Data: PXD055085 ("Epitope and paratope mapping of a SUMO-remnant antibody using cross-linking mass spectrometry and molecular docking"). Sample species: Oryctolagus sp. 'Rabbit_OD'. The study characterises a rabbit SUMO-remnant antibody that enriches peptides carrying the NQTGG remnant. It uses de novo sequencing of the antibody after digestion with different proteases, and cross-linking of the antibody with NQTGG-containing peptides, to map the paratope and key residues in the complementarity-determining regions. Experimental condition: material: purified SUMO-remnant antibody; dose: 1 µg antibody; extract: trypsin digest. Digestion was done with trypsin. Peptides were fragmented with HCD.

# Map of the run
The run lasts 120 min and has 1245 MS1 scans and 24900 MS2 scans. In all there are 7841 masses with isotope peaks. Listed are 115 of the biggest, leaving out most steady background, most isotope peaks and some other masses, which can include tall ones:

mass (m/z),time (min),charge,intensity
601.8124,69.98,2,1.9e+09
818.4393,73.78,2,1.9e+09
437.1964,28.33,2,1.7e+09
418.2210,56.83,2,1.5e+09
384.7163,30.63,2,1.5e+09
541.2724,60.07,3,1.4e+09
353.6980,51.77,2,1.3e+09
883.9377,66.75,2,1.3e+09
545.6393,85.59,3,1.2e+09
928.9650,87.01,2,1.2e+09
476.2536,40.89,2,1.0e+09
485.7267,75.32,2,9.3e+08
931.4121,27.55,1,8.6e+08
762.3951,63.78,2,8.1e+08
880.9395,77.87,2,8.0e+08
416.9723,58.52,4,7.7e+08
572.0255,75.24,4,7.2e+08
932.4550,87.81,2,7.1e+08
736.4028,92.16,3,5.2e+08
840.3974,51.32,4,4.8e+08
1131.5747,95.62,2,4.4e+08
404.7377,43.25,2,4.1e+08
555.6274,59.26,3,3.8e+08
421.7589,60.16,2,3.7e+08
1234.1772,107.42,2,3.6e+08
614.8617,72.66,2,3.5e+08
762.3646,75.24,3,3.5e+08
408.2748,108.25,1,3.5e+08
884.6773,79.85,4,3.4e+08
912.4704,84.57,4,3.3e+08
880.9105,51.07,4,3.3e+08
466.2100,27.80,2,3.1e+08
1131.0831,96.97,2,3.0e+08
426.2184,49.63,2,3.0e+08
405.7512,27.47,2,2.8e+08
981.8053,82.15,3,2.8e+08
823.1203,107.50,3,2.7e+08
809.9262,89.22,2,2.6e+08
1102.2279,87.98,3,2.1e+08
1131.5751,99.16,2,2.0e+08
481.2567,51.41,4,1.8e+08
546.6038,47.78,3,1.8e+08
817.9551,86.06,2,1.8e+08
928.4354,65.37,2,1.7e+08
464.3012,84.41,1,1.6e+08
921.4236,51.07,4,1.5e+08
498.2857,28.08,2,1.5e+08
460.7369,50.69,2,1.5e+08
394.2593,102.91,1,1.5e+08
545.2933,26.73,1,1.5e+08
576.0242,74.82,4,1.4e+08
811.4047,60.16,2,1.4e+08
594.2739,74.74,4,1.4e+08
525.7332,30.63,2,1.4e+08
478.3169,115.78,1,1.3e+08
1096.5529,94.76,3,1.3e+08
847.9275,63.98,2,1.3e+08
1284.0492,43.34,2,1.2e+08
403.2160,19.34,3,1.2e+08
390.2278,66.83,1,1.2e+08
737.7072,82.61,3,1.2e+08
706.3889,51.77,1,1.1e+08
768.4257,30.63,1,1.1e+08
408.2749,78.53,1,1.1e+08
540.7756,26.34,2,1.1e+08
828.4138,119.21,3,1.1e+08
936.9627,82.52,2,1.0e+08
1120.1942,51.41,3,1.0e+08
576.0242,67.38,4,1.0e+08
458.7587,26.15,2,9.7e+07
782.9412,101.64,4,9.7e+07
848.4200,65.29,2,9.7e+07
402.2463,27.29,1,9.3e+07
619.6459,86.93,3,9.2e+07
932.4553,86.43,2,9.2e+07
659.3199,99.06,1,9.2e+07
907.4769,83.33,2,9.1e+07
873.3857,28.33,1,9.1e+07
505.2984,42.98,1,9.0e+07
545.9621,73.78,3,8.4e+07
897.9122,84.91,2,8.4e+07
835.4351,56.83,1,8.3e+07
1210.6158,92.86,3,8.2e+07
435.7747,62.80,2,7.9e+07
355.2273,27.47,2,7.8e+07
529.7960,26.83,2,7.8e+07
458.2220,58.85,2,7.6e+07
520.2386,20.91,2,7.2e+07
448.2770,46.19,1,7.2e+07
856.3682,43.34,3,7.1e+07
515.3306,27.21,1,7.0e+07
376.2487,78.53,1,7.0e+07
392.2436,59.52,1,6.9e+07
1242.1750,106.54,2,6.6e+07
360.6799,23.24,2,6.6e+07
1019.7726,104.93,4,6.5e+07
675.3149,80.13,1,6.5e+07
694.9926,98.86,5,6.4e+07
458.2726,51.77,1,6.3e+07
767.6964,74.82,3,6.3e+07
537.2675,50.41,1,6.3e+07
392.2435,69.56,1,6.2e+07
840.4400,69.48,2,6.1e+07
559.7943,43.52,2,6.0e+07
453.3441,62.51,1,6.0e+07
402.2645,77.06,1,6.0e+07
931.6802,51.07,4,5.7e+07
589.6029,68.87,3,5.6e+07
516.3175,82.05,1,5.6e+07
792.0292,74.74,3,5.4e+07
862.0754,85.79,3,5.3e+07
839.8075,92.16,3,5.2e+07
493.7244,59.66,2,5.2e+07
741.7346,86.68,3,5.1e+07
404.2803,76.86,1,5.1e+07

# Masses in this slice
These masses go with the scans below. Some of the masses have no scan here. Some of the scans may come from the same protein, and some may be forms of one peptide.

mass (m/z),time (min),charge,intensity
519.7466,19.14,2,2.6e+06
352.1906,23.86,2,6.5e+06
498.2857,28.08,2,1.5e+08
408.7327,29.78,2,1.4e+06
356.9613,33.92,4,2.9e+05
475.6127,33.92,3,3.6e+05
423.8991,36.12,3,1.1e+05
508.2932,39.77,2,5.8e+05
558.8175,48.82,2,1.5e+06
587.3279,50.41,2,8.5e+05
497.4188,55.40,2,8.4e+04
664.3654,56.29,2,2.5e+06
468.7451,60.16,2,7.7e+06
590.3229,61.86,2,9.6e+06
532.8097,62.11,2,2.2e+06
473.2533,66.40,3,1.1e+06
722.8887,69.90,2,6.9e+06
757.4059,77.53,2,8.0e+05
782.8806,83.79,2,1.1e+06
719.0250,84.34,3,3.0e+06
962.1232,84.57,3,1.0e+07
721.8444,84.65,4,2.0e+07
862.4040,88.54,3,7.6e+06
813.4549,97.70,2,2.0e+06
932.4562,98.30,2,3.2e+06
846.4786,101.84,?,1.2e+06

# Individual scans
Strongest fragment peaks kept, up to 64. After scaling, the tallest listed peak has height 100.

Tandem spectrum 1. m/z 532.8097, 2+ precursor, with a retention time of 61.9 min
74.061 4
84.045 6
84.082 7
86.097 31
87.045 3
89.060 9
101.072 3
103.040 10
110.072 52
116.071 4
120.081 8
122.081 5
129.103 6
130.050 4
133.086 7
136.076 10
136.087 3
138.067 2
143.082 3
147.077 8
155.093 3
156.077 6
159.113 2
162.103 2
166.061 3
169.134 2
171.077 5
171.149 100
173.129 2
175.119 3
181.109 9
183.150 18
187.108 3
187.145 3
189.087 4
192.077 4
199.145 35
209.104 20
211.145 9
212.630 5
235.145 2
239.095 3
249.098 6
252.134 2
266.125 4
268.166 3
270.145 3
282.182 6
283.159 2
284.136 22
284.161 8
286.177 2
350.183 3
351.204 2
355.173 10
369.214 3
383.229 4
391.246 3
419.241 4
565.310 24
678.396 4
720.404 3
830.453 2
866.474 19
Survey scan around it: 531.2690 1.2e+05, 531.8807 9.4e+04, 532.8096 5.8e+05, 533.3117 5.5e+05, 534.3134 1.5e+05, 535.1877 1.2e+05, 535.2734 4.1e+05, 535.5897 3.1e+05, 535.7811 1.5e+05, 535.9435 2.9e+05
Peak assignments:
- y1+, 147.08
- y2+, 284.14
- y3+, 355.17
- y5+, 565.31
- y5++, 283.16
- y6+, 678.40
- y8+, 866.47
- b2+, 199.15
- b3+, 286.18
- y1-NH3+, 130.05
- y2-H2O+, 266.13
- b3-H2O+, 268.17
- b4-H2O+, 369.21
- a2+, 171.15
- int. VS-CO, 159.11
- int. ST-H2O, 171.08
- int. AH-CO, 181.11
- int. LP-CO, 183.15
- int. VS, 187.11
- int. ST, 189.09
- int. AH, 209.10
- int. LP, 211.15
- int. PIA, 282.18
- int. PIAH, 419.24
- immonium T, 74.06
- immonium Q-NH3, 84.05
- immonium L/I, 86.10
- immonium Q, 101.07
- immonium H, 110.07
Proposed peptides:
* VVSTLPIAHQ (99%)
Source protein: Immunoglobulin heavy constant mu (IGHM, G1THZ6, Oryctolagus cuniculus)

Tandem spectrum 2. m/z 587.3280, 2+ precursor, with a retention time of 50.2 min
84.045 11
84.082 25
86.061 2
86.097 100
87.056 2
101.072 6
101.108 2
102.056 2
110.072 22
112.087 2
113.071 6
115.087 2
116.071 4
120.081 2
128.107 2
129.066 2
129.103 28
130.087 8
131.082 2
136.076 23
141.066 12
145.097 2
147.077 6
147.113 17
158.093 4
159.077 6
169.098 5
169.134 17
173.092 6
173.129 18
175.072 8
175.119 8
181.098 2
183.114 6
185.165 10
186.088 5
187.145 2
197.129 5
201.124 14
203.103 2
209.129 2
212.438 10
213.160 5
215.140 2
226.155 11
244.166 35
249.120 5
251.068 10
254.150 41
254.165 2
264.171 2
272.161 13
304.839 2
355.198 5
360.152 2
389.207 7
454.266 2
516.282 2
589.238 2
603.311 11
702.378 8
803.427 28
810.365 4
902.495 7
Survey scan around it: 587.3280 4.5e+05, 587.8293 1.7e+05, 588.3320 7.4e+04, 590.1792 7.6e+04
Peak assignments:
- y1+, 147.11
- y2+, 244.17
- y5+, 516.28
- y6+, 603.31
- y7+, 702.38
- y8+, 803.43
- y9+, 902.50
- b2+, 159.08
- b3+, 272.16
- y1-H2O+, 129.10
- y1-NH3+, 130.09
- y2-H2O+, 226.16
- y3-NH3+, 355.20
- b2-H2O+, 141.07
- b3-H2O+, 254.15
- b5-H2O+, 454.27
- a2+, 131.08
- int. SS-CO, 147.08
- int. GQ-CO, 158.09
- int. VT-CO, 173.13
- int. SS, 175.07
- int. VT-H2O, 183.11
- int. LV-CO, 185.17
- int. GQ, 186.09
- int. TL-CO, 187.15
- int. TL-H2O, 197.13
- int. VT, 201.12
- int. LV, 213.16
- int. TL, 215.14
- int. SSGQ, 360.15
- immonium Q-NH3, 84.05
- immonium K-NH3, 84.08
- immonium L/I, 86.10
- immonium Q, 101.07
- immonium K, 101.11
Proposed peptides:
* GTLVTVSSGQPK (99%)
Source protein: Immunoglobulin heavy constant mu (IGHM, G1THZ6, Oryctolagus cuniculus)

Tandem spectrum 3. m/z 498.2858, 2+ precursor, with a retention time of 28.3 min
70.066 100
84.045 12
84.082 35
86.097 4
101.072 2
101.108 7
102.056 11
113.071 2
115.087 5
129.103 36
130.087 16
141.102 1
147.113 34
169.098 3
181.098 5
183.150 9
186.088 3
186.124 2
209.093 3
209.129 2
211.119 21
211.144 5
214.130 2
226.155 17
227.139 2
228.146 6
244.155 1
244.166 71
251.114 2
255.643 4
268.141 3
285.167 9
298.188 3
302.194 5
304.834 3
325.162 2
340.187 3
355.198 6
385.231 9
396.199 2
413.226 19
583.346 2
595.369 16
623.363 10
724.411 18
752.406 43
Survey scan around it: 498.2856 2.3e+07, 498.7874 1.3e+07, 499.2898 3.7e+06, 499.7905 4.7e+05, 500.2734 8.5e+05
Peak assignments:
- y1+, 147.11
- y2+, 244.17
- y5+, 583.35
- b2+, 228.15
- b3+, 285.17
- b4+, 413.23
- b5++, 255.64
- b6+, 623.36
- b7+, 752.41
- y1-H2O+, 129.10
- y1-NH3+, 130.09
- y2-H2O+, 226.16
- y2-NH3+, 227.14
- y3-H2O+, 355.20
- b2-NH3+, 211.12
- b3-NH3+, 268.14
- b4-NH3+, 396.20
- a4+, 385.23
- a6+, 595.37
- a7+, 724.41
- int. PL-CO, 183.15
- int. GQ, 186.09
- int. PL, 211.14
- int. RG, 214.13
- int. PLE, 340.19
- immonium P, 70.07
- immonium E-H2O, 84.05
- immonium K-NH3, 84.08
- immonium L/I, 86.10
- immonium Q, 101.07
- immonium K, 101.11
- immonium E, 102.06
Proposed peptides:
* ARGQPLEPK (99%)
Source protein: Immunoglobulin heavy constant mu (IGHM, G1THZ6, Oryctolagus cuniculus)

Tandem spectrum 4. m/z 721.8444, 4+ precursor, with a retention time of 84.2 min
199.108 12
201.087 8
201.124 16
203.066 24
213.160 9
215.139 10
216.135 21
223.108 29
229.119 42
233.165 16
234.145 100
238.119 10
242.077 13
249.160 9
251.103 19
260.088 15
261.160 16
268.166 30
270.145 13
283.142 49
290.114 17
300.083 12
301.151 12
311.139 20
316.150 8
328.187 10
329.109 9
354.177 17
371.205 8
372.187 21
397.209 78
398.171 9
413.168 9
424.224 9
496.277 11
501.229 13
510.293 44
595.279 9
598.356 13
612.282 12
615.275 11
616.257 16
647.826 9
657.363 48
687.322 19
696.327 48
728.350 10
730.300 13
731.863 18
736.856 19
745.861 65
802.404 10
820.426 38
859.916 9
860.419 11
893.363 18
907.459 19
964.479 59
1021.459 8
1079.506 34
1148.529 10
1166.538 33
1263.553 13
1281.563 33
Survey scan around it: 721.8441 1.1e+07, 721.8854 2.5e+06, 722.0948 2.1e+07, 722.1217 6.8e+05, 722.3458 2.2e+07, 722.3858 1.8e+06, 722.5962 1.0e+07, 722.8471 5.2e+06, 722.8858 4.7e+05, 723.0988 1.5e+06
Peak assignments:
- y2+, 234.15
- y3+, 397.21
- y3++, 199.11
- y4+, 510.29
- y5+, 657.36
- y6+, 820.43
- y7+, 907.46
- y8+, 964.48
- y9+, 1079.51
- y10+, 1166.54
- y11+, 1281.56
- b3+, 301.15
- b4+, 372.19
- b5+, 501.23
- b6+, 616.26
- b7+, 730.30
- b8+, 893.36
- b9+, 1021.46
- b11++, 612.28
- b13++, 696.33
- b14++, 745.86
- b15++, 802.40
- b16++, 859.92
- y2-H2O+, 216.14
- y10-H2O+, 1148.53
- y11-H2O+, 1263.55
- b3-H2O+, 283.14
- b4-H2O+, 354.18
- b13-H2O++, 687.32
- b14-H2O++, 736.86
- int. AE, 201.09
- int. LD-CO, 201.12
- int. DS, 203.07
- int. VL, 213.16
- int. SY-CO, 223.11
- int. LD, 229.12
- int. FL-CO, 233.17
- int. SDG-H2O, 242.08
- int. SY, 251.10
- int. SDG, 260.09
- int. FL, 261.16
- int. PAV, 268.17
- int. TPA, 270.15
- int. YF, 311.14
- int. LDS, 316.15
- int. VLD, 328.19
- int. SYF, 398.17
- int. YFL, 424.22
- int. PAVLD, 496.28
- b16++ 13C, 860.42
Proposed peptides:
* N[Deamidated]GKAEDNYKTTPAVLDSDGSYFLYSK (98%)
Source protein: Immunoglobulin heavy constant mu (IGHM, G1THZ6, Oryctolagus cuniculus)

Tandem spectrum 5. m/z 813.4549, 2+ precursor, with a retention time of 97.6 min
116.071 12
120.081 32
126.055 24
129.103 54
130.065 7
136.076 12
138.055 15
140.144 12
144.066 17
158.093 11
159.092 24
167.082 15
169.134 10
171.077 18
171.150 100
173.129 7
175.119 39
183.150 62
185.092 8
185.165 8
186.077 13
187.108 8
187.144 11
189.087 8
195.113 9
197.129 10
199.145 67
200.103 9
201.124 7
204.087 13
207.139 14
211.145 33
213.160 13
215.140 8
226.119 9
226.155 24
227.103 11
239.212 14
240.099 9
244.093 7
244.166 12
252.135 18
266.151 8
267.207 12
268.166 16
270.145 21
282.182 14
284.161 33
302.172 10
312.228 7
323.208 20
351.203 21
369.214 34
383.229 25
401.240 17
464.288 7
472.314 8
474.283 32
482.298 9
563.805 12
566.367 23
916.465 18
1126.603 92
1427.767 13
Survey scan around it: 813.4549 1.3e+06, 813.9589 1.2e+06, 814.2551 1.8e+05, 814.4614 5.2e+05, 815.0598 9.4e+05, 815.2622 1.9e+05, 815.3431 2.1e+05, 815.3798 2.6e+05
Peak assignments:
- y1+, 175.12
- y3+, 474.28
- y7+, 916.47
- y9+, 1126.60
- y9++, 563.81
- y12+, 1427.77
- b2+, 199.15
- y1-NH3+, 158.09
- b3-H2O+, 268.17
- b4-H2O+, 369.21
- b5-H2O+, 482.30
- a2+, 171.15
- int. PIA, 282.18
- int. STL-H2O, 284.16
- int. STL, 302.17
- int. VSTL, 401.24
- immonium W, 159.09
Proposed peptides:
* VVSTLPIAQQDWLR (40%)
* none of these (60%)

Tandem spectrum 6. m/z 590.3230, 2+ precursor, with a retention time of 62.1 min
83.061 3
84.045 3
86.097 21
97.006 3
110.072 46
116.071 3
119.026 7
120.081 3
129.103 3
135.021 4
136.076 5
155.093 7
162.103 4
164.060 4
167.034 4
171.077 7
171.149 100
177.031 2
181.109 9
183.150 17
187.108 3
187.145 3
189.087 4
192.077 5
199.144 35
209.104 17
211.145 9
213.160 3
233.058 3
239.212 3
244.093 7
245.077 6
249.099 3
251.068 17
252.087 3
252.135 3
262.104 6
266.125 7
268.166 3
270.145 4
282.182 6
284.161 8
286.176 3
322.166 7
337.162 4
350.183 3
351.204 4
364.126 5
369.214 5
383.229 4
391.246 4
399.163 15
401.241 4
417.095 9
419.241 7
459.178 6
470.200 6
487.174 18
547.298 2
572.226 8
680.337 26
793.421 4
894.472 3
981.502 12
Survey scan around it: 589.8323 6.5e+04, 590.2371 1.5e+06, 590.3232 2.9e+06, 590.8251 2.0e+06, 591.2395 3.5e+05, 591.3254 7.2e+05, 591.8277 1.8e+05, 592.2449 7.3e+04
Against scan 1, the neutral mass is about 115.03 Da heavier. Recurring here: scan 1's b2+ and b3+. Shifted by that mass: scan 1's y1+ to 262.10 (y2+ here), y2+ to 399.16 (y3+ here), y3+ to 470.20 (y4+ here), y5+ to 680.34 (y6+ here), y6+ to 793.42 (y7+ here).
Peak assignments:
- y2+, 262.10
- y3+, 399.16
- y4+, 470.20
- y6+, 680.34
- y7+, 793.42
- y8+, 894.47
- y9+, 981.50
- b2+, 199.14
- b3+, 286.18
- y2-H2O+, 244.09
- y2-NH3+, 245.08
- b3-H2O+, 268.17
- b4-H2O+, 369.21
- a2+, 171.15
- int. ST-H2O, 171.08
- int. AH-CO, 181.11
- int. LP-CO, 183.15
- int. VS, 187.11
- int. ST, 189.09
- int. AH, 209.10
- int. LP, 211.15
- int. HQ, 266.13
- int. PIA, 282.18
- int. AHQ, 337.16
- int. VSTL, 401.24
- int. PIAH, 419.24
- int. PIAHQ, 547.30
- immonium Q-NH3, 84.05
- immonium L/I, 86.10
- immonium H, 110.07
Proposed peptides:
* VVSTLPIAHQD (99%)
Source protein: Immunoglobulin heavy constant mu (IGHM, G1THZ6, Oryctolagus cuniculus)

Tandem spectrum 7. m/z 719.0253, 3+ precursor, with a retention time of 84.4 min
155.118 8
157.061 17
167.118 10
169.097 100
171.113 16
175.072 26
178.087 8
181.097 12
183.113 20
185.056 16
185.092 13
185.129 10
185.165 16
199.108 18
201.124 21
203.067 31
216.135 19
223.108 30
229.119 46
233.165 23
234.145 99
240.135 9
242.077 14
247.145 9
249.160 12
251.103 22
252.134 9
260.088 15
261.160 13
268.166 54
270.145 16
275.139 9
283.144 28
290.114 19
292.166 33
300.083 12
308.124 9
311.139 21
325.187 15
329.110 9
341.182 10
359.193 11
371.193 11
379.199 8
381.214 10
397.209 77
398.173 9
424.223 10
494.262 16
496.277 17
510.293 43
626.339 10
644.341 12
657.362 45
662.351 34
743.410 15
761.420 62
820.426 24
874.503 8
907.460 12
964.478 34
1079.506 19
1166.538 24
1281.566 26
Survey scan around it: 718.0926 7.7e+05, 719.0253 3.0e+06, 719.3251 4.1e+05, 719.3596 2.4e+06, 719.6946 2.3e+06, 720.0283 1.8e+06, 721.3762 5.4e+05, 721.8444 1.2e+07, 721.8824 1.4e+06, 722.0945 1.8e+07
Compared with scan 4, the neutral mass is about 729.29 Da lighter. Shared peaks include that scan's y4+, y5+, y6+, y7+, y8+, y9+, y10+ and y11+. Shifted by that mass, divided by the ion's charge: scan 4's b9+ to 292.17 (b2+ here), b14++ to 381.21 (b7++ here).
Peak assignments:
- y2+, 234.15
- y3+, 397.21
- y3++, 199.11
- y4+, 510.29
- y5+, 657.36
- y6+, 820.43
- y7+, 907.46
- y8+, 964.48
- y9+, 1079.51
- y10+, 1166.54
- y11+, 1281.57
- b2+, 292.17
- b4+, 494.26
- b6+, 662.35
- b7+, 761.42
- b7++, 381.21
- b8+, 874.50
- y2-H2O+, 216.14
- y3-H2O+, 379.20
- b2-NH3+, 275.14
- b6-H2O+, 644.34
- b7-H2O+, 743.41
- int. PA, 169.10
- int. AV, 171.11
- int. DS-CO, 175.07
- int. DS-H2O, 185.06
- int. LD-CO, 201.12
- int. DS, 203.07
- int. SY-CO, 223.11
- int. LD, 229.12
- int. FL-CO, 233.17
- int. SDG-H2O, 242.08
- int. SY, 251.10
- int. TPA-H2O, 252.13
- int. SDG, 260.09
- int. FL, 261.16
- int. PAV, 268.17
- int. TPA, 270.15
- int. YF-CO, 283.14
- int. GSY-H2O, 290.11
- int. GSY, 308.12
- int. YF, 311.14
- int. TTPA, 371.19
- int. SYF, 398.17
- int. YFL, 424.22
- int. PAVLD, 496.28
Proposed peptides:
* YKTTPAVLDSDGSYFLYSK (99%)
Source protein: Immunoglobulin heavy constant mu (IGHM, G1THZ6, Oryctolagus cuniculus)

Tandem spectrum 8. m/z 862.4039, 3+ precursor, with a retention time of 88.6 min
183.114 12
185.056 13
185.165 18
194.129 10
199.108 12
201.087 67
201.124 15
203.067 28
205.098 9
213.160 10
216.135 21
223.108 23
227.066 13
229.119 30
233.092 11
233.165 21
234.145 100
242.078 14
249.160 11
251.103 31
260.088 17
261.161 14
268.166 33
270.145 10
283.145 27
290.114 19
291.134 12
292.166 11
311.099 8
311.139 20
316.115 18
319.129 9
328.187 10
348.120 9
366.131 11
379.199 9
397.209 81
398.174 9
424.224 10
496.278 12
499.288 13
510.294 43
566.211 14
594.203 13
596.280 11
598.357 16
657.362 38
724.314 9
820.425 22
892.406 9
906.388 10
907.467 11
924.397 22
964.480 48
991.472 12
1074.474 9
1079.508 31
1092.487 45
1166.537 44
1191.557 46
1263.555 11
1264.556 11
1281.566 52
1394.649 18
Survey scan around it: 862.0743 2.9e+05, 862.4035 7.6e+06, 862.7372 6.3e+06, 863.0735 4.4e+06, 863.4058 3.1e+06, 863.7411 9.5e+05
Relative to scan 4, this peptide measures about 299.16 Da lighter. Recurring here: that scan's y3++, y4+, y5+, y6+, y8+, y9+, y10+ and y11+. Shifted by that mass, divided by the ion's charge: scan 4's b8+ to 594.20 (b5+ here), b14++ to 596.28 (b11++ here).
Peak assignments:
- y2+, 234.15
- y3+, 397.21
- y3++, 199.11
- y4+, 510.29
- y5+, 657.36
- y6+, 820.43
- y8+, 964.48
- y9+, 1079.51
- y10+, 1166.54
- y11+, 1281.57
- y12+, 1394.65
- b2+, 201.09
- b3+, 316.12
- b5+, 594.20
- b8+, 924.40
- b10+, 1092.49
- b11+, 1191.56
- b11++, 596.28
- y2-H2O+, 216.14
- y3-H2O+, 379.20
- y11-H2O+, 1263.56
- b8-H2O+, 906.39
- b10-H2O+, 1074.47
- a5+, 566.21
- int. DS-H2O, 185.06
- int. VL-CO, 185.17
- int. LD-CO, 201.12
- int. DS, 203.07
- int. VL, 213.16
- int. SY-CO, 223.11
- int. LD, 229.12
- int. SY-H2O, 233.09
- int. FL-CO, 233.17
- int. SDG-H2O, 242.08
- int. SY, 251.10
- int. SDG, 260.09
- int. FL, 261.16
- int. PAV, 268.17
- int. TPA, 270.15
- int. YF-CO, 283.15
- int. YK, 292.17
- int. YF, 311.14
- int. VLD, 328.19
- int. SYF, 398.17
- int. YFL, 424.22
- int. PAVLD, 496.28
- y11-H2O+ 13C, 1264.56
Proposed peptides:
* AEDN[Deamidated]YKTTPAVLDSDGSYFLYSK (95%)
Source protein: Immunoglobulin heavy constant mu (IGHM, G1THZ6, Oryctolagus cuniculus)

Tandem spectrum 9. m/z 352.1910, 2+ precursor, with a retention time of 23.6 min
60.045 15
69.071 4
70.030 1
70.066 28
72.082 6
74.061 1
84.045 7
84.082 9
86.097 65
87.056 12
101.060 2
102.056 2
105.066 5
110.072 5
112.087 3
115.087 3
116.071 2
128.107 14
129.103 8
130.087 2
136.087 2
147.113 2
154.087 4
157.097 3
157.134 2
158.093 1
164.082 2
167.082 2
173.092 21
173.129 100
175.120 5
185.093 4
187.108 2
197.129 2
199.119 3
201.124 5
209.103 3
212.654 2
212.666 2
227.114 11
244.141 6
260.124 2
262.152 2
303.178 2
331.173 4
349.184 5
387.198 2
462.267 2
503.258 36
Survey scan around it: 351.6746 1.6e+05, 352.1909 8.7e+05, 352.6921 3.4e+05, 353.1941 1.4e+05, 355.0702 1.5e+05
Peak assignments:
- y2+, 173.09
- y3+, 260.12
- y5+, 503.26
- b2+, 201.12
- a1+, 60.05
- a2+, 173.13
- int. SP-CO, 157.10
- int. SP-H2O, 167.08
- int. SP, 185.09
- int. SR, 244.14
- int. SRS, 331.17
- immonium P, 70.07
- immonium L/I, 86.10
- immonium R-NH3, 112.09
Proposed peptides:
* SISRSPG (60%)
* none of these (40%)
Source protein: Immunoglobulin heavy constant mu (IGHM, G1THZ6, Oryctolagus cuniculus), if the peptide is right

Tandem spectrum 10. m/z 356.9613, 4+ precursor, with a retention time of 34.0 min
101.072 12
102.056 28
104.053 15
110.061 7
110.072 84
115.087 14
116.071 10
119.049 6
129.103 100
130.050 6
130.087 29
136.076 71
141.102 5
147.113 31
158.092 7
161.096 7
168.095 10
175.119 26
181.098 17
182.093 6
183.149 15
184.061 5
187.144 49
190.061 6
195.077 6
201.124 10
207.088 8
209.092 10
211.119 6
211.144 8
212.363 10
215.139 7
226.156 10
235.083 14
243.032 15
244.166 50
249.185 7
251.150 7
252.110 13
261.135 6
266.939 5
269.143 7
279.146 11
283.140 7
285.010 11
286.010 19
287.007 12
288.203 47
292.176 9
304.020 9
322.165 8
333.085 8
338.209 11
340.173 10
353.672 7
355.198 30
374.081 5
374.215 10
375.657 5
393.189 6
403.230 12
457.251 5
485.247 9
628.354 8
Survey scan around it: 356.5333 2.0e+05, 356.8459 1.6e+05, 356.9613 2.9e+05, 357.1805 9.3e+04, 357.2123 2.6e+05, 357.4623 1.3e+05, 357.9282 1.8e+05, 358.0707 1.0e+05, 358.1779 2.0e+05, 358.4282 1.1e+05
Peak assignments:
- y1+, 147.11
- y2+, 244.17
- y5++, 292.18
- b2+, 215.14
- y1-H2O+, 129.10
- y1-NH3+, 130.09
- y2-H2O+, 226.16
- y3-H2O+, 355.20
- a2+, 187.14
- int. GQP, 283.14
- immonium Q, 101.07
- immonium E, 102.06
Proposed peptides:
* TISKARGQPLEPK (90%)
Source protein: Immunoglobulin heavy constant mu (IGHM, G1THZ6, Oryctolagus cuniculus)

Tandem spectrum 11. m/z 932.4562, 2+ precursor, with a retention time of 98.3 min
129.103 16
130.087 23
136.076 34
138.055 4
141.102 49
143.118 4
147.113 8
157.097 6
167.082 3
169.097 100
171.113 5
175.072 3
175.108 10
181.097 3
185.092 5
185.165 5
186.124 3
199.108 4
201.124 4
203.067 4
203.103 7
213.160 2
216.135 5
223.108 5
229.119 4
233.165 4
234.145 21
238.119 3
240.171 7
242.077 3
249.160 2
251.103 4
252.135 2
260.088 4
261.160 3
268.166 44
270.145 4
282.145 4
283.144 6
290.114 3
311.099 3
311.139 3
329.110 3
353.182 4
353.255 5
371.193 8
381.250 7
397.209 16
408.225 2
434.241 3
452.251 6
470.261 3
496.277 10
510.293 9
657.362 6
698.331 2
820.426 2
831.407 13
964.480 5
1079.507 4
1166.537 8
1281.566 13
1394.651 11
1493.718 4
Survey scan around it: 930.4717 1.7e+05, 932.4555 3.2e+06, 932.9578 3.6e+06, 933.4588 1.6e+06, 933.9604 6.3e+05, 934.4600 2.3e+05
Compared with scan 7, the neutral mass is about 291.16 Da lighter. Shared peaks include that scan's y3+, y4+, y5+, y6+, y8+, y9+, y10+ and y11+. Shifted by that mass: scan 7's b4+ to 203.10 (b2+ here), b6+ to 371.19 (b4+ here), b7+ to 470.26 (b5+ here).
Peak assignments:
- y1+, 147.11
- y2+, 234.15
- y3+, 397.21
- y4+, 510.29
- y5+, 657.36
- y6+, 820.43
- y8+, 964.48
- y9+, 1079.51
- y10+, 1166.54
- y11+, 1281.57
- y12+, 1394.65
- y13+, 1493.72
- y15++, 831.41
- b2+, 203.10
- b4+, 371.19
- b5+, 470.26
- y1-H2O+, 129.10
- y1-NH3+, 130.09
- y2-H2O+, 216.14
- b2-H2O+, 185.09
- b3-H2O+, 282.15
- b4-H2O+, 353.18
- b5-H2O+, 452.25
- a2+, 175.11
- int. SDG-H2O, 242.08
- int. TPA-H2O, 252.14
- int. SDG, 260.09
- int. PAV, 268.17
- int. TPA, 270.15
- int. PAVL, 381.25
- int. PAVLD, 496.28
- immonium Y, 136.08
Proposed peptides:
* TTPAVLDSDGSYFLYSK (99%)
Source protein: Immunoglobulin heavy constant mu (IGHM, G1THZ6, Oryctolagus cuniculus)

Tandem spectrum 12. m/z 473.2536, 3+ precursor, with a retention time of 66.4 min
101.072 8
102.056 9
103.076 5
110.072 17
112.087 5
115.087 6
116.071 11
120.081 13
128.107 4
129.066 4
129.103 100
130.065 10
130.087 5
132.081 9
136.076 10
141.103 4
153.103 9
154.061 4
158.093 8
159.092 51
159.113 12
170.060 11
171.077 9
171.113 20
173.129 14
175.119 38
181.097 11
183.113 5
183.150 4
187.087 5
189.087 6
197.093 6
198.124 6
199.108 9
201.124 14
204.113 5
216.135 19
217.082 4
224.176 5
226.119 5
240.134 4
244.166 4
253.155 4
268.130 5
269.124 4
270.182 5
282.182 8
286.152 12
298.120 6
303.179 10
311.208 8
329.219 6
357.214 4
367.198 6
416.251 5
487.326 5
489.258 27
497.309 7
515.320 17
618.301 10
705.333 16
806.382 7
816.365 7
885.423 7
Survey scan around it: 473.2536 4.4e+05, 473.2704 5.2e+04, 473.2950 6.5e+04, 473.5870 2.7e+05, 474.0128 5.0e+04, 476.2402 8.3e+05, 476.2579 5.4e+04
Peak assignments:
- y1+, 175.12
- y2+, 303.18
- y3+, 489.26
- y4+, 618.30
- y5+, 705.33
- y6+, 806.38
- b2+, 216.14
- b3+, 329.22
- b4+, 416.25
- b5+, 515.32
- b7++, 357.21
- y1-NH3+, 158.09
- y2-NH3+, 286.15
- y7-H2O+, 885.42
- b2-H2O+, 198.12
- b2-NH3+, 199.11
- b3-H2O+, 311.21
- b5-H2O+, 497.31
- a5+, 487.33
- immonium Q, 101.07
- immonium E, 102.06
- immonium R-NH3, 112.09
- immonium W, 159.09
Proposed peptides:
* SKLSVPTSEWQR (99%)
Source protein: Immunoglobulin heavy constant mu (IGHM, G1THZ6, Oryctolagus cuniculus)

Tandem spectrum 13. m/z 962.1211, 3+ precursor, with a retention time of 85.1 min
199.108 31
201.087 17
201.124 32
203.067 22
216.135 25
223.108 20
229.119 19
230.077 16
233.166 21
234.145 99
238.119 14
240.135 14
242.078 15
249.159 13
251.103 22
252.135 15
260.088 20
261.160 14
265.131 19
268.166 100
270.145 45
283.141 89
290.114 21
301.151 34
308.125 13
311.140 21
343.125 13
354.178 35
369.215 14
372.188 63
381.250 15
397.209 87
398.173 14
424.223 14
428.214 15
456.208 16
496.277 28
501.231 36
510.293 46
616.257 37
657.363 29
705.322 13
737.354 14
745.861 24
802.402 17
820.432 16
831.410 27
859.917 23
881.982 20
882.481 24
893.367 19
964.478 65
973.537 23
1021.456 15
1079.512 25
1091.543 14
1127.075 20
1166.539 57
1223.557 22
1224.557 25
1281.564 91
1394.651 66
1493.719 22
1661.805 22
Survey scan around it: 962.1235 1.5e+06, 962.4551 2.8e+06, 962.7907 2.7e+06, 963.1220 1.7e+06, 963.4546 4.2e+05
The same neutral mass as scan 4, in a different charge state. Recurring here: that scan's y3++, y4+, y5+, y6+, y8+, y9+, y10+ and y11+.
Peak assignments:
- y2+, 234.15
- y3+, 397.21
- y3++, 199.11
- y4+, 510.29
- y5+, 657.36
- y6+, 820.43
- y8+, 964.48
- y9+, 1079.51
- y10+, 1166.54
- y11+, 1281.56
- y12+, 1394.65
- y13+, 1493.72
- y15+, 1661.81
- y15++, 831.41
- b3+, 301.15
- b4+, 372.19
- b5+, 501.23
- b6+, 616.26
- b8+, 893.37
- b9+, 1021.46
- b11+, 1223.56
- b14++, 745.86
- b15++, 802.40
- b16++, 859.92
- y2-H2O+, 216.14
- b3-H2O+, 283.14
- b4-H2O+, 354.18
- b14-NH3++, 737.35
- int. AE, 201.09
- int. LD-CO, 201.12
- int. DS, 203.07
- int. SY-CO, 223.11
- int. LD, 229.12
- int. DN, 230.08
- int. FL-CO, 233.17
- int. SDG-H2O, 242.08
- int. SY, 251.10
- int. TPA-H2O, 252.14
- int. SDG, 260.09
- int. FL, 261.16
- int. PAV, 268.17
- int. TPA, 270.15
- int. GSY-H2O, 290.11
- int. GSY, 308.13
- int. YF, 311.14
- int. TPAV, 369.22
- int. PAVL, 381.25
- int. SYF, 398.17
- int. YFL, 424.22
- int. PAVLD, 496.28
- b11+ 13C, 1224.56
Proposed peptides:
* N[Deamidated]GKAEDNYKTTPAVLDSDGSYFLYSK (98%)
Source protein: Immunoglobulin heavy constant mu (IGHM, G1THZ6, Oryctolagus cuniculus)

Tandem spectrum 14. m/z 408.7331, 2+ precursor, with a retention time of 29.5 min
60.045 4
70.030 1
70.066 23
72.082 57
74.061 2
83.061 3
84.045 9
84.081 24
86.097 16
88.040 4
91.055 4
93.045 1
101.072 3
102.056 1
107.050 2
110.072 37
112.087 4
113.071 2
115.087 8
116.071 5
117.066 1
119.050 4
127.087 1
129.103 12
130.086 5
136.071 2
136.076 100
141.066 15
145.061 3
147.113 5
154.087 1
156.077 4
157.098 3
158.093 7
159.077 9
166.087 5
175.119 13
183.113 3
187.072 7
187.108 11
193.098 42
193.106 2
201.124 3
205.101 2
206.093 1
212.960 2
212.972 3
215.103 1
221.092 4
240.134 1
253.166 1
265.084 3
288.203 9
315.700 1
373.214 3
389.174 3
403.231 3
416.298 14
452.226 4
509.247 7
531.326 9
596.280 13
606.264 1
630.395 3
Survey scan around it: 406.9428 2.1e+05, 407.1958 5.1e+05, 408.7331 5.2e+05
Peak assignments:
- y1+, 175.12
- y2+, 288.20
- y3+, 416.30
- y4+, 531.33
- y5+, 630.40
- y5++, 315.70
- y6++, 373.21
- b2+, 187.07
- y1-NH3+, 158.09
- a2+, 159.08
- immonium V, 72.08
- immonium K-NH3, 84.08
- immonium L/I, 86.10
- immonium D, 88.04
- immonium R-NH3, 112.09
Proposed peptides:
* ADVDKIR (90%)
* EGVDKIR (10%)
Different peptides fit this precursor.
Source protein: Midasin (MDN1, G1SM24, Oryctolagus cuniculus)

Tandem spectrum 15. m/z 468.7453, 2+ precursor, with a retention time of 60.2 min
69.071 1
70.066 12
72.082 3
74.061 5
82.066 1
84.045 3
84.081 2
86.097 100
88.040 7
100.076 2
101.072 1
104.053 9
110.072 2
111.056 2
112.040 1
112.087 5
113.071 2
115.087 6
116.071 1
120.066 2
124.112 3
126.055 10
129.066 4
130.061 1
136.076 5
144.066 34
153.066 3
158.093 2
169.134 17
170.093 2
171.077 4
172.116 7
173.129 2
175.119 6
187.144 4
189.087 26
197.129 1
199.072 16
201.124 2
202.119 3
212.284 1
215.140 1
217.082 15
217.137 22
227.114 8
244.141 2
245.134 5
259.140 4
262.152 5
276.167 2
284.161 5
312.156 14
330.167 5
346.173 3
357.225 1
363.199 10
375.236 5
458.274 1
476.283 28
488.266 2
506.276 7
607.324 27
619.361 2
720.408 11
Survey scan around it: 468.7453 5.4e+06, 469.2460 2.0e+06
Peak assignments:
- y1+, 120.07
- y2+, 276.17
- y3+, 363.20
- y4+, 476.28
- y5+, 607.32
- y6+, 720.41
- b2+, 217.08
- b3+, 330.17
- y2-NH3+, 259.14
- y3-NH3+, 346.17
- y4-H2O+, 458.27
- b2-H2O+, 199.07
- b3-H2O+, 312.16
- a1+, 88.04
- a2+, 189.09
- int. IS-CO, 173.13
- int. TL-CO, 187.14
- int. TL-H2O, 197.13
- int. IS, 201.12
- int. TL, 215.14
- int. LM-CO, 217.14
- int. SR, 244.14
- int. LM, 245.13
- int. ISR, 357.23
- int. MISR, 488.27
- immonium T, 74.06
- immonium L/I, 86.10
- immonium M, 104.05
- immonium R-NH3, 112.09
Proposed peptides:
* DTLMISRT (99%)
Source protein: Immunoglobulin heavy constant mu (IGHM, G1THZ6, Oryctolagus cuniculus)

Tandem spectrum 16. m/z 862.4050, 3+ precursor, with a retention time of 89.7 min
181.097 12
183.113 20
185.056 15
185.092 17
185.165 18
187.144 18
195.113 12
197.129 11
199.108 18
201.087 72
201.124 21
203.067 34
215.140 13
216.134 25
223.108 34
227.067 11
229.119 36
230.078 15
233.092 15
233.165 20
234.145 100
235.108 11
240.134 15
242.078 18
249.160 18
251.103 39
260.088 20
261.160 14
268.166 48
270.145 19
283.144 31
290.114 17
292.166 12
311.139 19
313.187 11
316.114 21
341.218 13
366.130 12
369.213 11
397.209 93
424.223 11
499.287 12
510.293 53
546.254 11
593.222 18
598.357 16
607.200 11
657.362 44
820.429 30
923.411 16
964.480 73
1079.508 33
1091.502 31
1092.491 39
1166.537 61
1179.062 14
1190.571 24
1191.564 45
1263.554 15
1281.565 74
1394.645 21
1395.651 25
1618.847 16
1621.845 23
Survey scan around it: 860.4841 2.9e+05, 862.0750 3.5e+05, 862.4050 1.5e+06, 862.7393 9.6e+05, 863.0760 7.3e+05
Peak assignments:
- y2+, 234.15
- y3+, 397.21
- y3++, 199.11
- y4+, 510.29
- y5+, 657.36
- y6+, 820.43
- y8+, 964.48
- y9+, 1079.51
- y10+, 1166.54
- y11+, 1281.57
- y12+, 1394.65
- b2+, 201.09
- b3+, 316.11
- b5+, 593.22
- b8+, 923.41
- b10+, 1091.50
- b10++, 546.25
- b11+, 1190.57
- y2-H2O+, 216.13
- y11-H2O+, 1263.55
- int. DS-H2O, 185.06
- int. LD-CO, 201.12
- int. DS, 203.07
- int. SY-CO, 223.11
- int. LD, 229.12
- int. DN, 230.08
- int. SY-H2O, 233.09
- int. FL-CO, 233.17
- int. SDG-H2O, 242.08
- int. SY, 251.10
- int. SDG, 260.09
- int. FL, 261.16
- int. PAV, 268.17
- int. TPA, 270.15
- int. YF-CO, 283.14
- int. YK, 292.17
- int. YF, 311.14
- int. TPAV, 369.21
- int. YFL, 424.22
- y12+ 13C, 1395.65
Proposed peptides:
* AEDNYKTTPAVLDSDGSYFLYSK selected as M+1 (65%)
* none of these (35%)
Source protein: Immunoglobulin heavy constant mu (IGHM, G1THZ6, Oryctolagus cuniculus), if the peptide is right

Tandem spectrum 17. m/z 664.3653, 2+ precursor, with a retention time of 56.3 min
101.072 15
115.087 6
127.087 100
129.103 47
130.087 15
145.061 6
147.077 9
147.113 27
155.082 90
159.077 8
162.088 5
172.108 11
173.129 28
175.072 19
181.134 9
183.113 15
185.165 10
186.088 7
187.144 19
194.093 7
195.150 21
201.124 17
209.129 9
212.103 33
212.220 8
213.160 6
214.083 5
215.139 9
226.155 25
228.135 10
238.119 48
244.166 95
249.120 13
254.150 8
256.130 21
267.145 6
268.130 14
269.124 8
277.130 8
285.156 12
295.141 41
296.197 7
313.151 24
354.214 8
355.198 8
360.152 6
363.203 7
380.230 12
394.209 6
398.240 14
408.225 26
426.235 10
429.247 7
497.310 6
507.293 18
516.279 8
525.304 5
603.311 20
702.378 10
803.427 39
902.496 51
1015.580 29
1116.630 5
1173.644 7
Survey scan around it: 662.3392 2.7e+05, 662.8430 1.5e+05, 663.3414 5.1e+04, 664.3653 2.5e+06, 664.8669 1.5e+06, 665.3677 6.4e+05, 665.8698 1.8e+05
Relative to scan 2, this peptide measures about 154.07 Da heavier. The peaks in common include that scan's y1+, y2+, y5+, y6+, y7+, y8+ and y9+. Moved by the same mass: that scan's b2+ to 313.15 (b4+ here), b3+ to 426.24 (b5+ here).
Peak assignments:
- y1+, 147.11
- y2+, 244.17
- y4+, 429.25
- y5+, 516.28
- y6+, 603.31
- y7+, 702.38
- y8+, 803.43
- y9+, 902.50
- y10+, 1015.58
- y11+, 1116.63
- y12+, 1173.64
- b2+, 155.08
- b3+, 212.10
- b4+, 313.15
- b5+, 426.24
- b6+, 525.30
- y1-H2O+, 129.10
- y1-NH3+, 130.09
- y2-H2O+, 226.16
- y3-H2O+, 354.21
- y3-NH3+, 355.20
- b3-H2O+, 194.09
- b4-H2O+, 295.14
- b5-H2O+, 408.23
- b6-H2O+, 507.29
- a2+, 127.09
- a4+, 285.16
- a5+, 398.24
- a6+, 497.31
- int. SG, 145.06
- int. SS-CO, 147.08
- int. GT, 159.08
- int. VT-CO, 173.13
- int. SS, 175.07
- int. VT-H2O, 183.11
- int. LV-CO, 185.17
- int. GQ, 186.09
- int. TL-CO, 187.14
- int. VT, 201.12
- int. LV, 213.16
- int. TL, 215.14
- int. PGT-H2O, 238.12
- int. PGT, 256.13
- int. SSGQ, 360.15
- immonium Q, 101.07
Proposed peptides:
* GPGTLVTVSSGQPK (99%)
Source protein: Immunoglobulin heavy constant mu (IGHM, G1THZ6, Oryctolagus cuniculus)

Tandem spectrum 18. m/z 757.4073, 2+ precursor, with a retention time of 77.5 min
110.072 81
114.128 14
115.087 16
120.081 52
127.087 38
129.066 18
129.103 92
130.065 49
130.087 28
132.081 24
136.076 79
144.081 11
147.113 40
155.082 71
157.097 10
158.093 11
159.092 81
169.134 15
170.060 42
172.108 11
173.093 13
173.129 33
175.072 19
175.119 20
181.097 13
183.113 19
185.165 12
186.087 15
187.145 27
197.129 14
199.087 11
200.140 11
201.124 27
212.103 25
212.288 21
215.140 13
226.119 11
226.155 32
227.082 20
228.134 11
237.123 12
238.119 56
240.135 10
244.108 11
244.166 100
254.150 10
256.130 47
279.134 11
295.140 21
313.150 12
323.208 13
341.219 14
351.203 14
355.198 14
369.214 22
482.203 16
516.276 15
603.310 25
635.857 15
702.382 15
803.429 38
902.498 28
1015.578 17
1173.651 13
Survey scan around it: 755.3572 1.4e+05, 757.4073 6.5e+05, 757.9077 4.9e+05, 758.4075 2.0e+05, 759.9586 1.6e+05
Relative to scan 17, the neutral mass is about 186.08 Da heavier. The peaks in common include that scan's y2+, y5+, y6+, y7+, y8+, y9+, y10+ and y12+.
Peak assignments:
- y1+, 147.11
- y2+, 244.17
- y5+, 516.28
- y6+, 603.31
- y7+, 702.38
- y8+, 803.43
- y9+, 902.50
- y10+, 1015.58
- y12+, 1173.65
- y13++, 635.86
- b2+, 244.11
- y1-H2O+, 129.10
- y1-NH3+, 130.09
- y2-H2O+, 226.16
- y3-NH3+, 355.20
- int. GPG, 212.10
- int. PGT-H2O, 238.12
- int. PGT, 256.13
- int. GPGT, 313.15
- int. PGTL, 369.21
- immonium W, 159.09
Proposed peptides:
* WGPGTLVTVSSGQPK (99%)
Source protein: Immunoglobulin heavy constant mu (IGHM, G1THZ6, Oryctolagus cuniculus)

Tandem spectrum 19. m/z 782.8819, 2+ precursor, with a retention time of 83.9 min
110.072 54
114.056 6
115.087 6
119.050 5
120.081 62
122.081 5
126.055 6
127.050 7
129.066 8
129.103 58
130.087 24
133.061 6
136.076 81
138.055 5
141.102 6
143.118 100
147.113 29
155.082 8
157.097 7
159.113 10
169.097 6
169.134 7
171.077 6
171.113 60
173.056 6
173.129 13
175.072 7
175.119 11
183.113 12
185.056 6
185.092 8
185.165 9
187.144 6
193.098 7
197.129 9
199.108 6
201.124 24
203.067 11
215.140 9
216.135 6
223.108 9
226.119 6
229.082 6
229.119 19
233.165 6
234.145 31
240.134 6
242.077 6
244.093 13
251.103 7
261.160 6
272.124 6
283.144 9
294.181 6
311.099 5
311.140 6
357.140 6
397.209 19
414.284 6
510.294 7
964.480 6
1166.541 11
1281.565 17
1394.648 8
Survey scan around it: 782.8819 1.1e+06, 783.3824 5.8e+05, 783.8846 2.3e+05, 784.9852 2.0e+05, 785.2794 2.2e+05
Against scan 11, this peptide measures about 299.15 Da lighter. The peaks in common include that scan's y1+, y2+, y3+, y4+, y8+, y10+, y11+ and y12+. Shifted by that mass: scan 11's b5+ to 171.11 (b2+ here).
Peak assignments:
- y1+, 147.11
- y2+, 234.15
- y3+, 397.21
- y4+, 510.29
- y8+, 964.48
- y10+, 1166.54
- y11+, 1281.57
- y12+, 1394.65
- b2+, 171.11
- y1-H2O+, 129.10
- y1-NH3+, 130.09
- y2-H2O+, 216.14
- a2+, 143.12
- int. DG, 173.06
- int. DS-CO, 175.07
- int. DS-H2O, 185.06
- int. LD-CO, 201.12
- int. DS, 203.07
- int. SY-CO, 223.11
- int. LD, 229.12
- int. FL-CO, 233.17
- int. SY, 251.10
- int. FL, 261.16
- int. YF-CO, 283.14
- int. YF, 311.14
- immonium F, 120.08
- immonium Y, 136.08
Proposed peptides:
* AVLDSDGSYFLYSK (99%)
Source protein: Immunoglobulin heavy constant mu (IGHM, G1THZ6, Oryctolagus cuniculus)

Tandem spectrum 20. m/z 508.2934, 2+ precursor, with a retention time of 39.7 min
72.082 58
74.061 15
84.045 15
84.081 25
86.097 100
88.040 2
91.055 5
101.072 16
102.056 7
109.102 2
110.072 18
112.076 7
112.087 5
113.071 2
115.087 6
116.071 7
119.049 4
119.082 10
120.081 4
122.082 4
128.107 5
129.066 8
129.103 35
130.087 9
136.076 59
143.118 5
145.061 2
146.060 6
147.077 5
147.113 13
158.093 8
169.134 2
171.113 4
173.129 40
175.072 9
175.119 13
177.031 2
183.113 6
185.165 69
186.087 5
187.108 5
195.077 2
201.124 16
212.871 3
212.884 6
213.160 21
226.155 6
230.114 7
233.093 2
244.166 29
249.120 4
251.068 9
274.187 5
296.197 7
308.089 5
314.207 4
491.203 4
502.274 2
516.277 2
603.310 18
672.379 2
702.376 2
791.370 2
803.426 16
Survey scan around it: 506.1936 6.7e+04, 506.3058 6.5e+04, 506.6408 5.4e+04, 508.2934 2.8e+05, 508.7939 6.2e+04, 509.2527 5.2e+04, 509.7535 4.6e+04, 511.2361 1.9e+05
Compared with scan 2, the neutral mass is about 158.07 Da lighter. The peaks in common include that scan's y1+, y2+, y5+, y6+, y7+ and y8+.
Peak assignments:
- y1+, 147.11
- y2+, 244.17
- y5+, 516.28
- y6+, 603.31
- y7+, 702.38
- y8+, 803.43
- b2+, 213.16
- b3+, 314.21
- y1-H2O+, 129.10
- y1-NH3+, 130.09
- y2-H2O+, 226.16
- b3-H2O+, 296.20
- a2+, 185.17
- int. SG, 145.06
- int. SS-CO, 147.08
- int. GQ-CO, 158.09
- int. VT-CO, 173.13
- int. SS, 175.07
- int. VT-H2O, 183.11
- int. GQ, 186.09
- int. VS, 187.11
- int. VT, 201.12
- immonium V, 72.08
- immonium T, 74.06
- immonium Q-NH3, 84.05
- immonium K-NH3, 84.08
- immonium L/I, 86.10
- immonium Q, 101.07
Proposed peptides:
* LVTVSSGQPK (99%)
Source protein: Immunoglobulin heavy constant mu (IGHM, G1THZ6, Oryctolagus cuniculus)

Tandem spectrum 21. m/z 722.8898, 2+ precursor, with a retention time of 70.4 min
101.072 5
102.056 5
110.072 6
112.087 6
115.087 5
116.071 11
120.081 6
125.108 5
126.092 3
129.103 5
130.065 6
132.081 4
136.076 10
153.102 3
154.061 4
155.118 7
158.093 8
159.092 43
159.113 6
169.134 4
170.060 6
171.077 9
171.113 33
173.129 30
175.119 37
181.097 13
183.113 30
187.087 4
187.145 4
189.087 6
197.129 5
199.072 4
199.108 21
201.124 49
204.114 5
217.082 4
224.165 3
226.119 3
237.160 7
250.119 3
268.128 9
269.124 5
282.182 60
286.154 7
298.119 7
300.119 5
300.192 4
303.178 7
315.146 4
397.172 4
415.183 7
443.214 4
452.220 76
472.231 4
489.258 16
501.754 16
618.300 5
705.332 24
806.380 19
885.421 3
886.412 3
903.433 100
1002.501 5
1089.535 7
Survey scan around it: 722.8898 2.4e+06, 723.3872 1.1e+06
Peak assignments:
- y1+, 175.12
- y2+, 303.18
- y3+, 489.26
- y4+, 618.30
- y5+, 705.33
- y6+, 806.38
- y7+, 903.43
- y7++, 452.22
- y8+, 1002.50
- y8++, 501.75
- y9+, 1089.54
- y1-NH3+, 158.09
- y2-NH3+, 286.15
- y3-NH3+, 472.23
- y7-H2O+, 885.42
- y7-NH3+, 886.41
- y7-H2O++, 443.21
- b2-NH3+, 226.12
- int. VP-CO, 169.13
- int. TS-H2O, 171.08
- int. PT-CO, 171.11
- int. LS-CO, 173.13
- int. PT-H2O, 181.10
- int. LS-H2O, 183.11
- int. TS, 189.09
- int. VP, 197.13
- int. SE-H2O, 199.07
- int. PT, 199.11
- int. LS, 201.12
- int. SE, 217.08
- int. LSV-H2O, 282.18
- int. LSV, 300.19
- int. WQ, 315.15
- int. PTSE, 415.18
- immonium Q, 101.07
- immonium E, 102.06
- immonium R-NH3, 112.09
- immonium W, 159.09
Proposed peptides:
* NKLSVPTSEWQR (70%)
* KNLSVPTSEWQR (20%)
The order of two neighbouring residues is in doubt.
Source protein: Ig gamma chain C region (P01870, Oryctolagus cuniculus), if the peptide is right

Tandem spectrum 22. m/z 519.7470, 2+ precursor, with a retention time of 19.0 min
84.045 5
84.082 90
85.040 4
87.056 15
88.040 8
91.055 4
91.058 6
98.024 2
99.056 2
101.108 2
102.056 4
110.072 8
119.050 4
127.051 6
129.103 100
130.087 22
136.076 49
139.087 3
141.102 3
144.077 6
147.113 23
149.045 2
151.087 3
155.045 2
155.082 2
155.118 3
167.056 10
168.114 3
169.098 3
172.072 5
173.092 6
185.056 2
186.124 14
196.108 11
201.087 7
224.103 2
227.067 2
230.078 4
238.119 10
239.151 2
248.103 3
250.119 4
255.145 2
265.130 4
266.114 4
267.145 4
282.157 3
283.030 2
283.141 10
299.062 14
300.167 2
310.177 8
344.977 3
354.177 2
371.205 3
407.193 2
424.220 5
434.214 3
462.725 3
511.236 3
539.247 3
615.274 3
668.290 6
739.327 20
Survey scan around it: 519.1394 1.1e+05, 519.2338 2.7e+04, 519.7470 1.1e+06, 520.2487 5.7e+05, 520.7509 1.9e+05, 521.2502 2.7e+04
Peak assignments:
- y1+, 147.11
- y2+, 310.18
- y3+, 424.22
- y4+, 539.25
- y5+, 668.29
- y6+, 739.33
- y7++, 434.21
- y8++, 462.73
- b2+, 172.07
- b3+, 300.17
- b4+, 371.21
- b6+, 615.27
- y1-H2O+, 129.10
- y1-NH3+, 130.09
- y3-NH3+, 407.19
- b2-NH3+, 155.05
- b3-H2O+, 282.16
- b3-NH3+, 283.14
- b4-NH3+, 354.18
- a1+, 87.06
- a2+, 144.08
- prec-NH3++, 511.24
- immonium E-H2O, 84.05
- immonium K-NH3, 84.08
- immonium D, 88.04
- immonium K, 101.11
- immonium E, 102.06
- immonium Y, 136.08
Proposed peptides:
* NGKAEDNYK (99%)
Source protein: Immunoglobulin heavy constant mu (IGHM, G1THZ6, Oryctolagus cuniculus)

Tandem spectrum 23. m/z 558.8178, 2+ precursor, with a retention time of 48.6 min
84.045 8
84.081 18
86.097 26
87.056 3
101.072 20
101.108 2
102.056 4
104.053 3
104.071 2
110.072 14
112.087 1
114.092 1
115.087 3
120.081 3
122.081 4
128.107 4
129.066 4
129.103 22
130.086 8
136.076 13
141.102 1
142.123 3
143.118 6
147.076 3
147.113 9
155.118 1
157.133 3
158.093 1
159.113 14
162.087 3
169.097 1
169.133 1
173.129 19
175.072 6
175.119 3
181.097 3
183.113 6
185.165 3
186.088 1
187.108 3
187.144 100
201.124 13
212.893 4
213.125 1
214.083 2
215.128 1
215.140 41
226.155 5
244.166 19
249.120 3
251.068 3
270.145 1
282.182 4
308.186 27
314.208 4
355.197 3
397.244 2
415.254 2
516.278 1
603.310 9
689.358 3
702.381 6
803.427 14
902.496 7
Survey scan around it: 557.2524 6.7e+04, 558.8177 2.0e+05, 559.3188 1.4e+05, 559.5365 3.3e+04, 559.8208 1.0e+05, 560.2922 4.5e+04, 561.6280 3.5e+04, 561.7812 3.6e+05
Relative to scan 2, the neutral mass is about 57.02 Da lighter. Shared peaks include that scan's y1+, y2+, y5+, y6+, y7+, y8+ and y9+. Moved by the same mass: scan 2's b3+ to 215.14 (b2+ here).
Peak assignments:
- y1+, 147.11
- y2+, 244.17
- y5+, 516.28
- y6+, 603.31
- y7+, 702.38
- y8+, 803.43
- y9+, 902.50
- b2+, 215.14
- b3+, 314.21
- b4+, 415.25
- y1-H2O+, 129.10
- y1-NH3+, 130.09
- y2-H2O+, 226.16
- y3-NH3+, 355.20
- b4-H2O+, 397.24
- a2+, 187.14
- int. SS-CO, 147.08
- int. GQ-CO, 158.09
- int. VS-CO, 159.11
- int. VS-H2O, 169.10
- int. VT-CO, 173.13
- int. SS, 175.07
- int. VT-H2O, 183.11
- int. GQ, 186.09
- int. VS, 187.11
- int. VT, 201.12
- immonium Q-NH3, 84.05
- immonium K-NH3, 84.08
- immonium L/I, 86.10
- immonium Q, 101.07
- immonium K, 101.11
Proposed peptides:
* TLVTVSSGQPK (99%)
Source protein: Immunoglobulin heavy constant mu (IGHM, G1THZ6, Oryctolagus cuniculus)

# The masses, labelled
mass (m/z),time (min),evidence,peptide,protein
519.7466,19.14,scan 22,NGKAEDNYK,IGHM
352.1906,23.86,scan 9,SISRSPG (uncertain),"IGHM, if the peptide is right"
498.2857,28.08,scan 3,ARGQPLEPK,IGHM
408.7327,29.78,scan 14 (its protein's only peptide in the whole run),ADVDKIR,MDN1 (rests on one peptide)
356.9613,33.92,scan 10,TISKARGQPLEPK,IGHM
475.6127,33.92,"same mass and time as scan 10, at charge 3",TISKARGQPLEPK,IGHM
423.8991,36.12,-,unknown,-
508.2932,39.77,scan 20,LVTVSSGQPK,IGHM
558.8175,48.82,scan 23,TLVTVSSGQPK,IGHM
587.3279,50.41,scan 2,GTLVTVSSGQPK,IGHM
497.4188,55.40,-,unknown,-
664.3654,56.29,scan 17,GPGTLVTVSSGQPK,IGHM
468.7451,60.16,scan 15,DTLMISRT,IGHM
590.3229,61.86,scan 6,VVSTLPIAHQD,IGHM
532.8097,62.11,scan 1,VVSTLPIAHQ,IGHM
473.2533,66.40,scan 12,SKLSVPTSEWQR,IGHM
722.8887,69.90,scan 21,NKLSVPTSEWQR (uncertain),"Ig gamma chain C region (P01870), if the peptide is right"
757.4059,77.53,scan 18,WGPGTLVTVSSGQPK,IGHM
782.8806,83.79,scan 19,AVLDSDGSYFLYSK,IGHM
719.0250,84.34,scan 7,YKTTPAVLDSDGSYFLYSK,IGHM
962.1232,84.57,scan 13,N[Deamidated]GKAEDNYKTTPAVLDSDGSYFLYSK,IGHM
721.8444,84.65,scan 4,N[Deamidated]GKAEDNYKTTPAVLDSDGSYFLYSK,IGHM
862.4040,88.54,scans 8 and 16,AEDN[Deamidated]YKTTPAVLDSDGSYFLYSK,IGHM
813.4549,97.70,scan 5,VVSTLPIAQQDWLR (only a guess),-
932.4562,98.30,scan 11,TTPAVLDSDGSYFLYSK,IGHM
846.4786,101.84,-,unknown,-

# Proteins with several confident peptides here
- Scans 1, 2, 3, 4, 6, 7, 8, 10, 11, 12, 13, 15, 17, 18, 19, 20, 22 and 23: 17 peptides of Immunoglobulin heavy constant mu (IGHM, G1THZ6, Oryctolagus cuniculus). These scans cover residues 4-18, 139-146, 192-202, 225-237 and 274-309 of its 337 residues. Scans 9 and 16 may belong here too.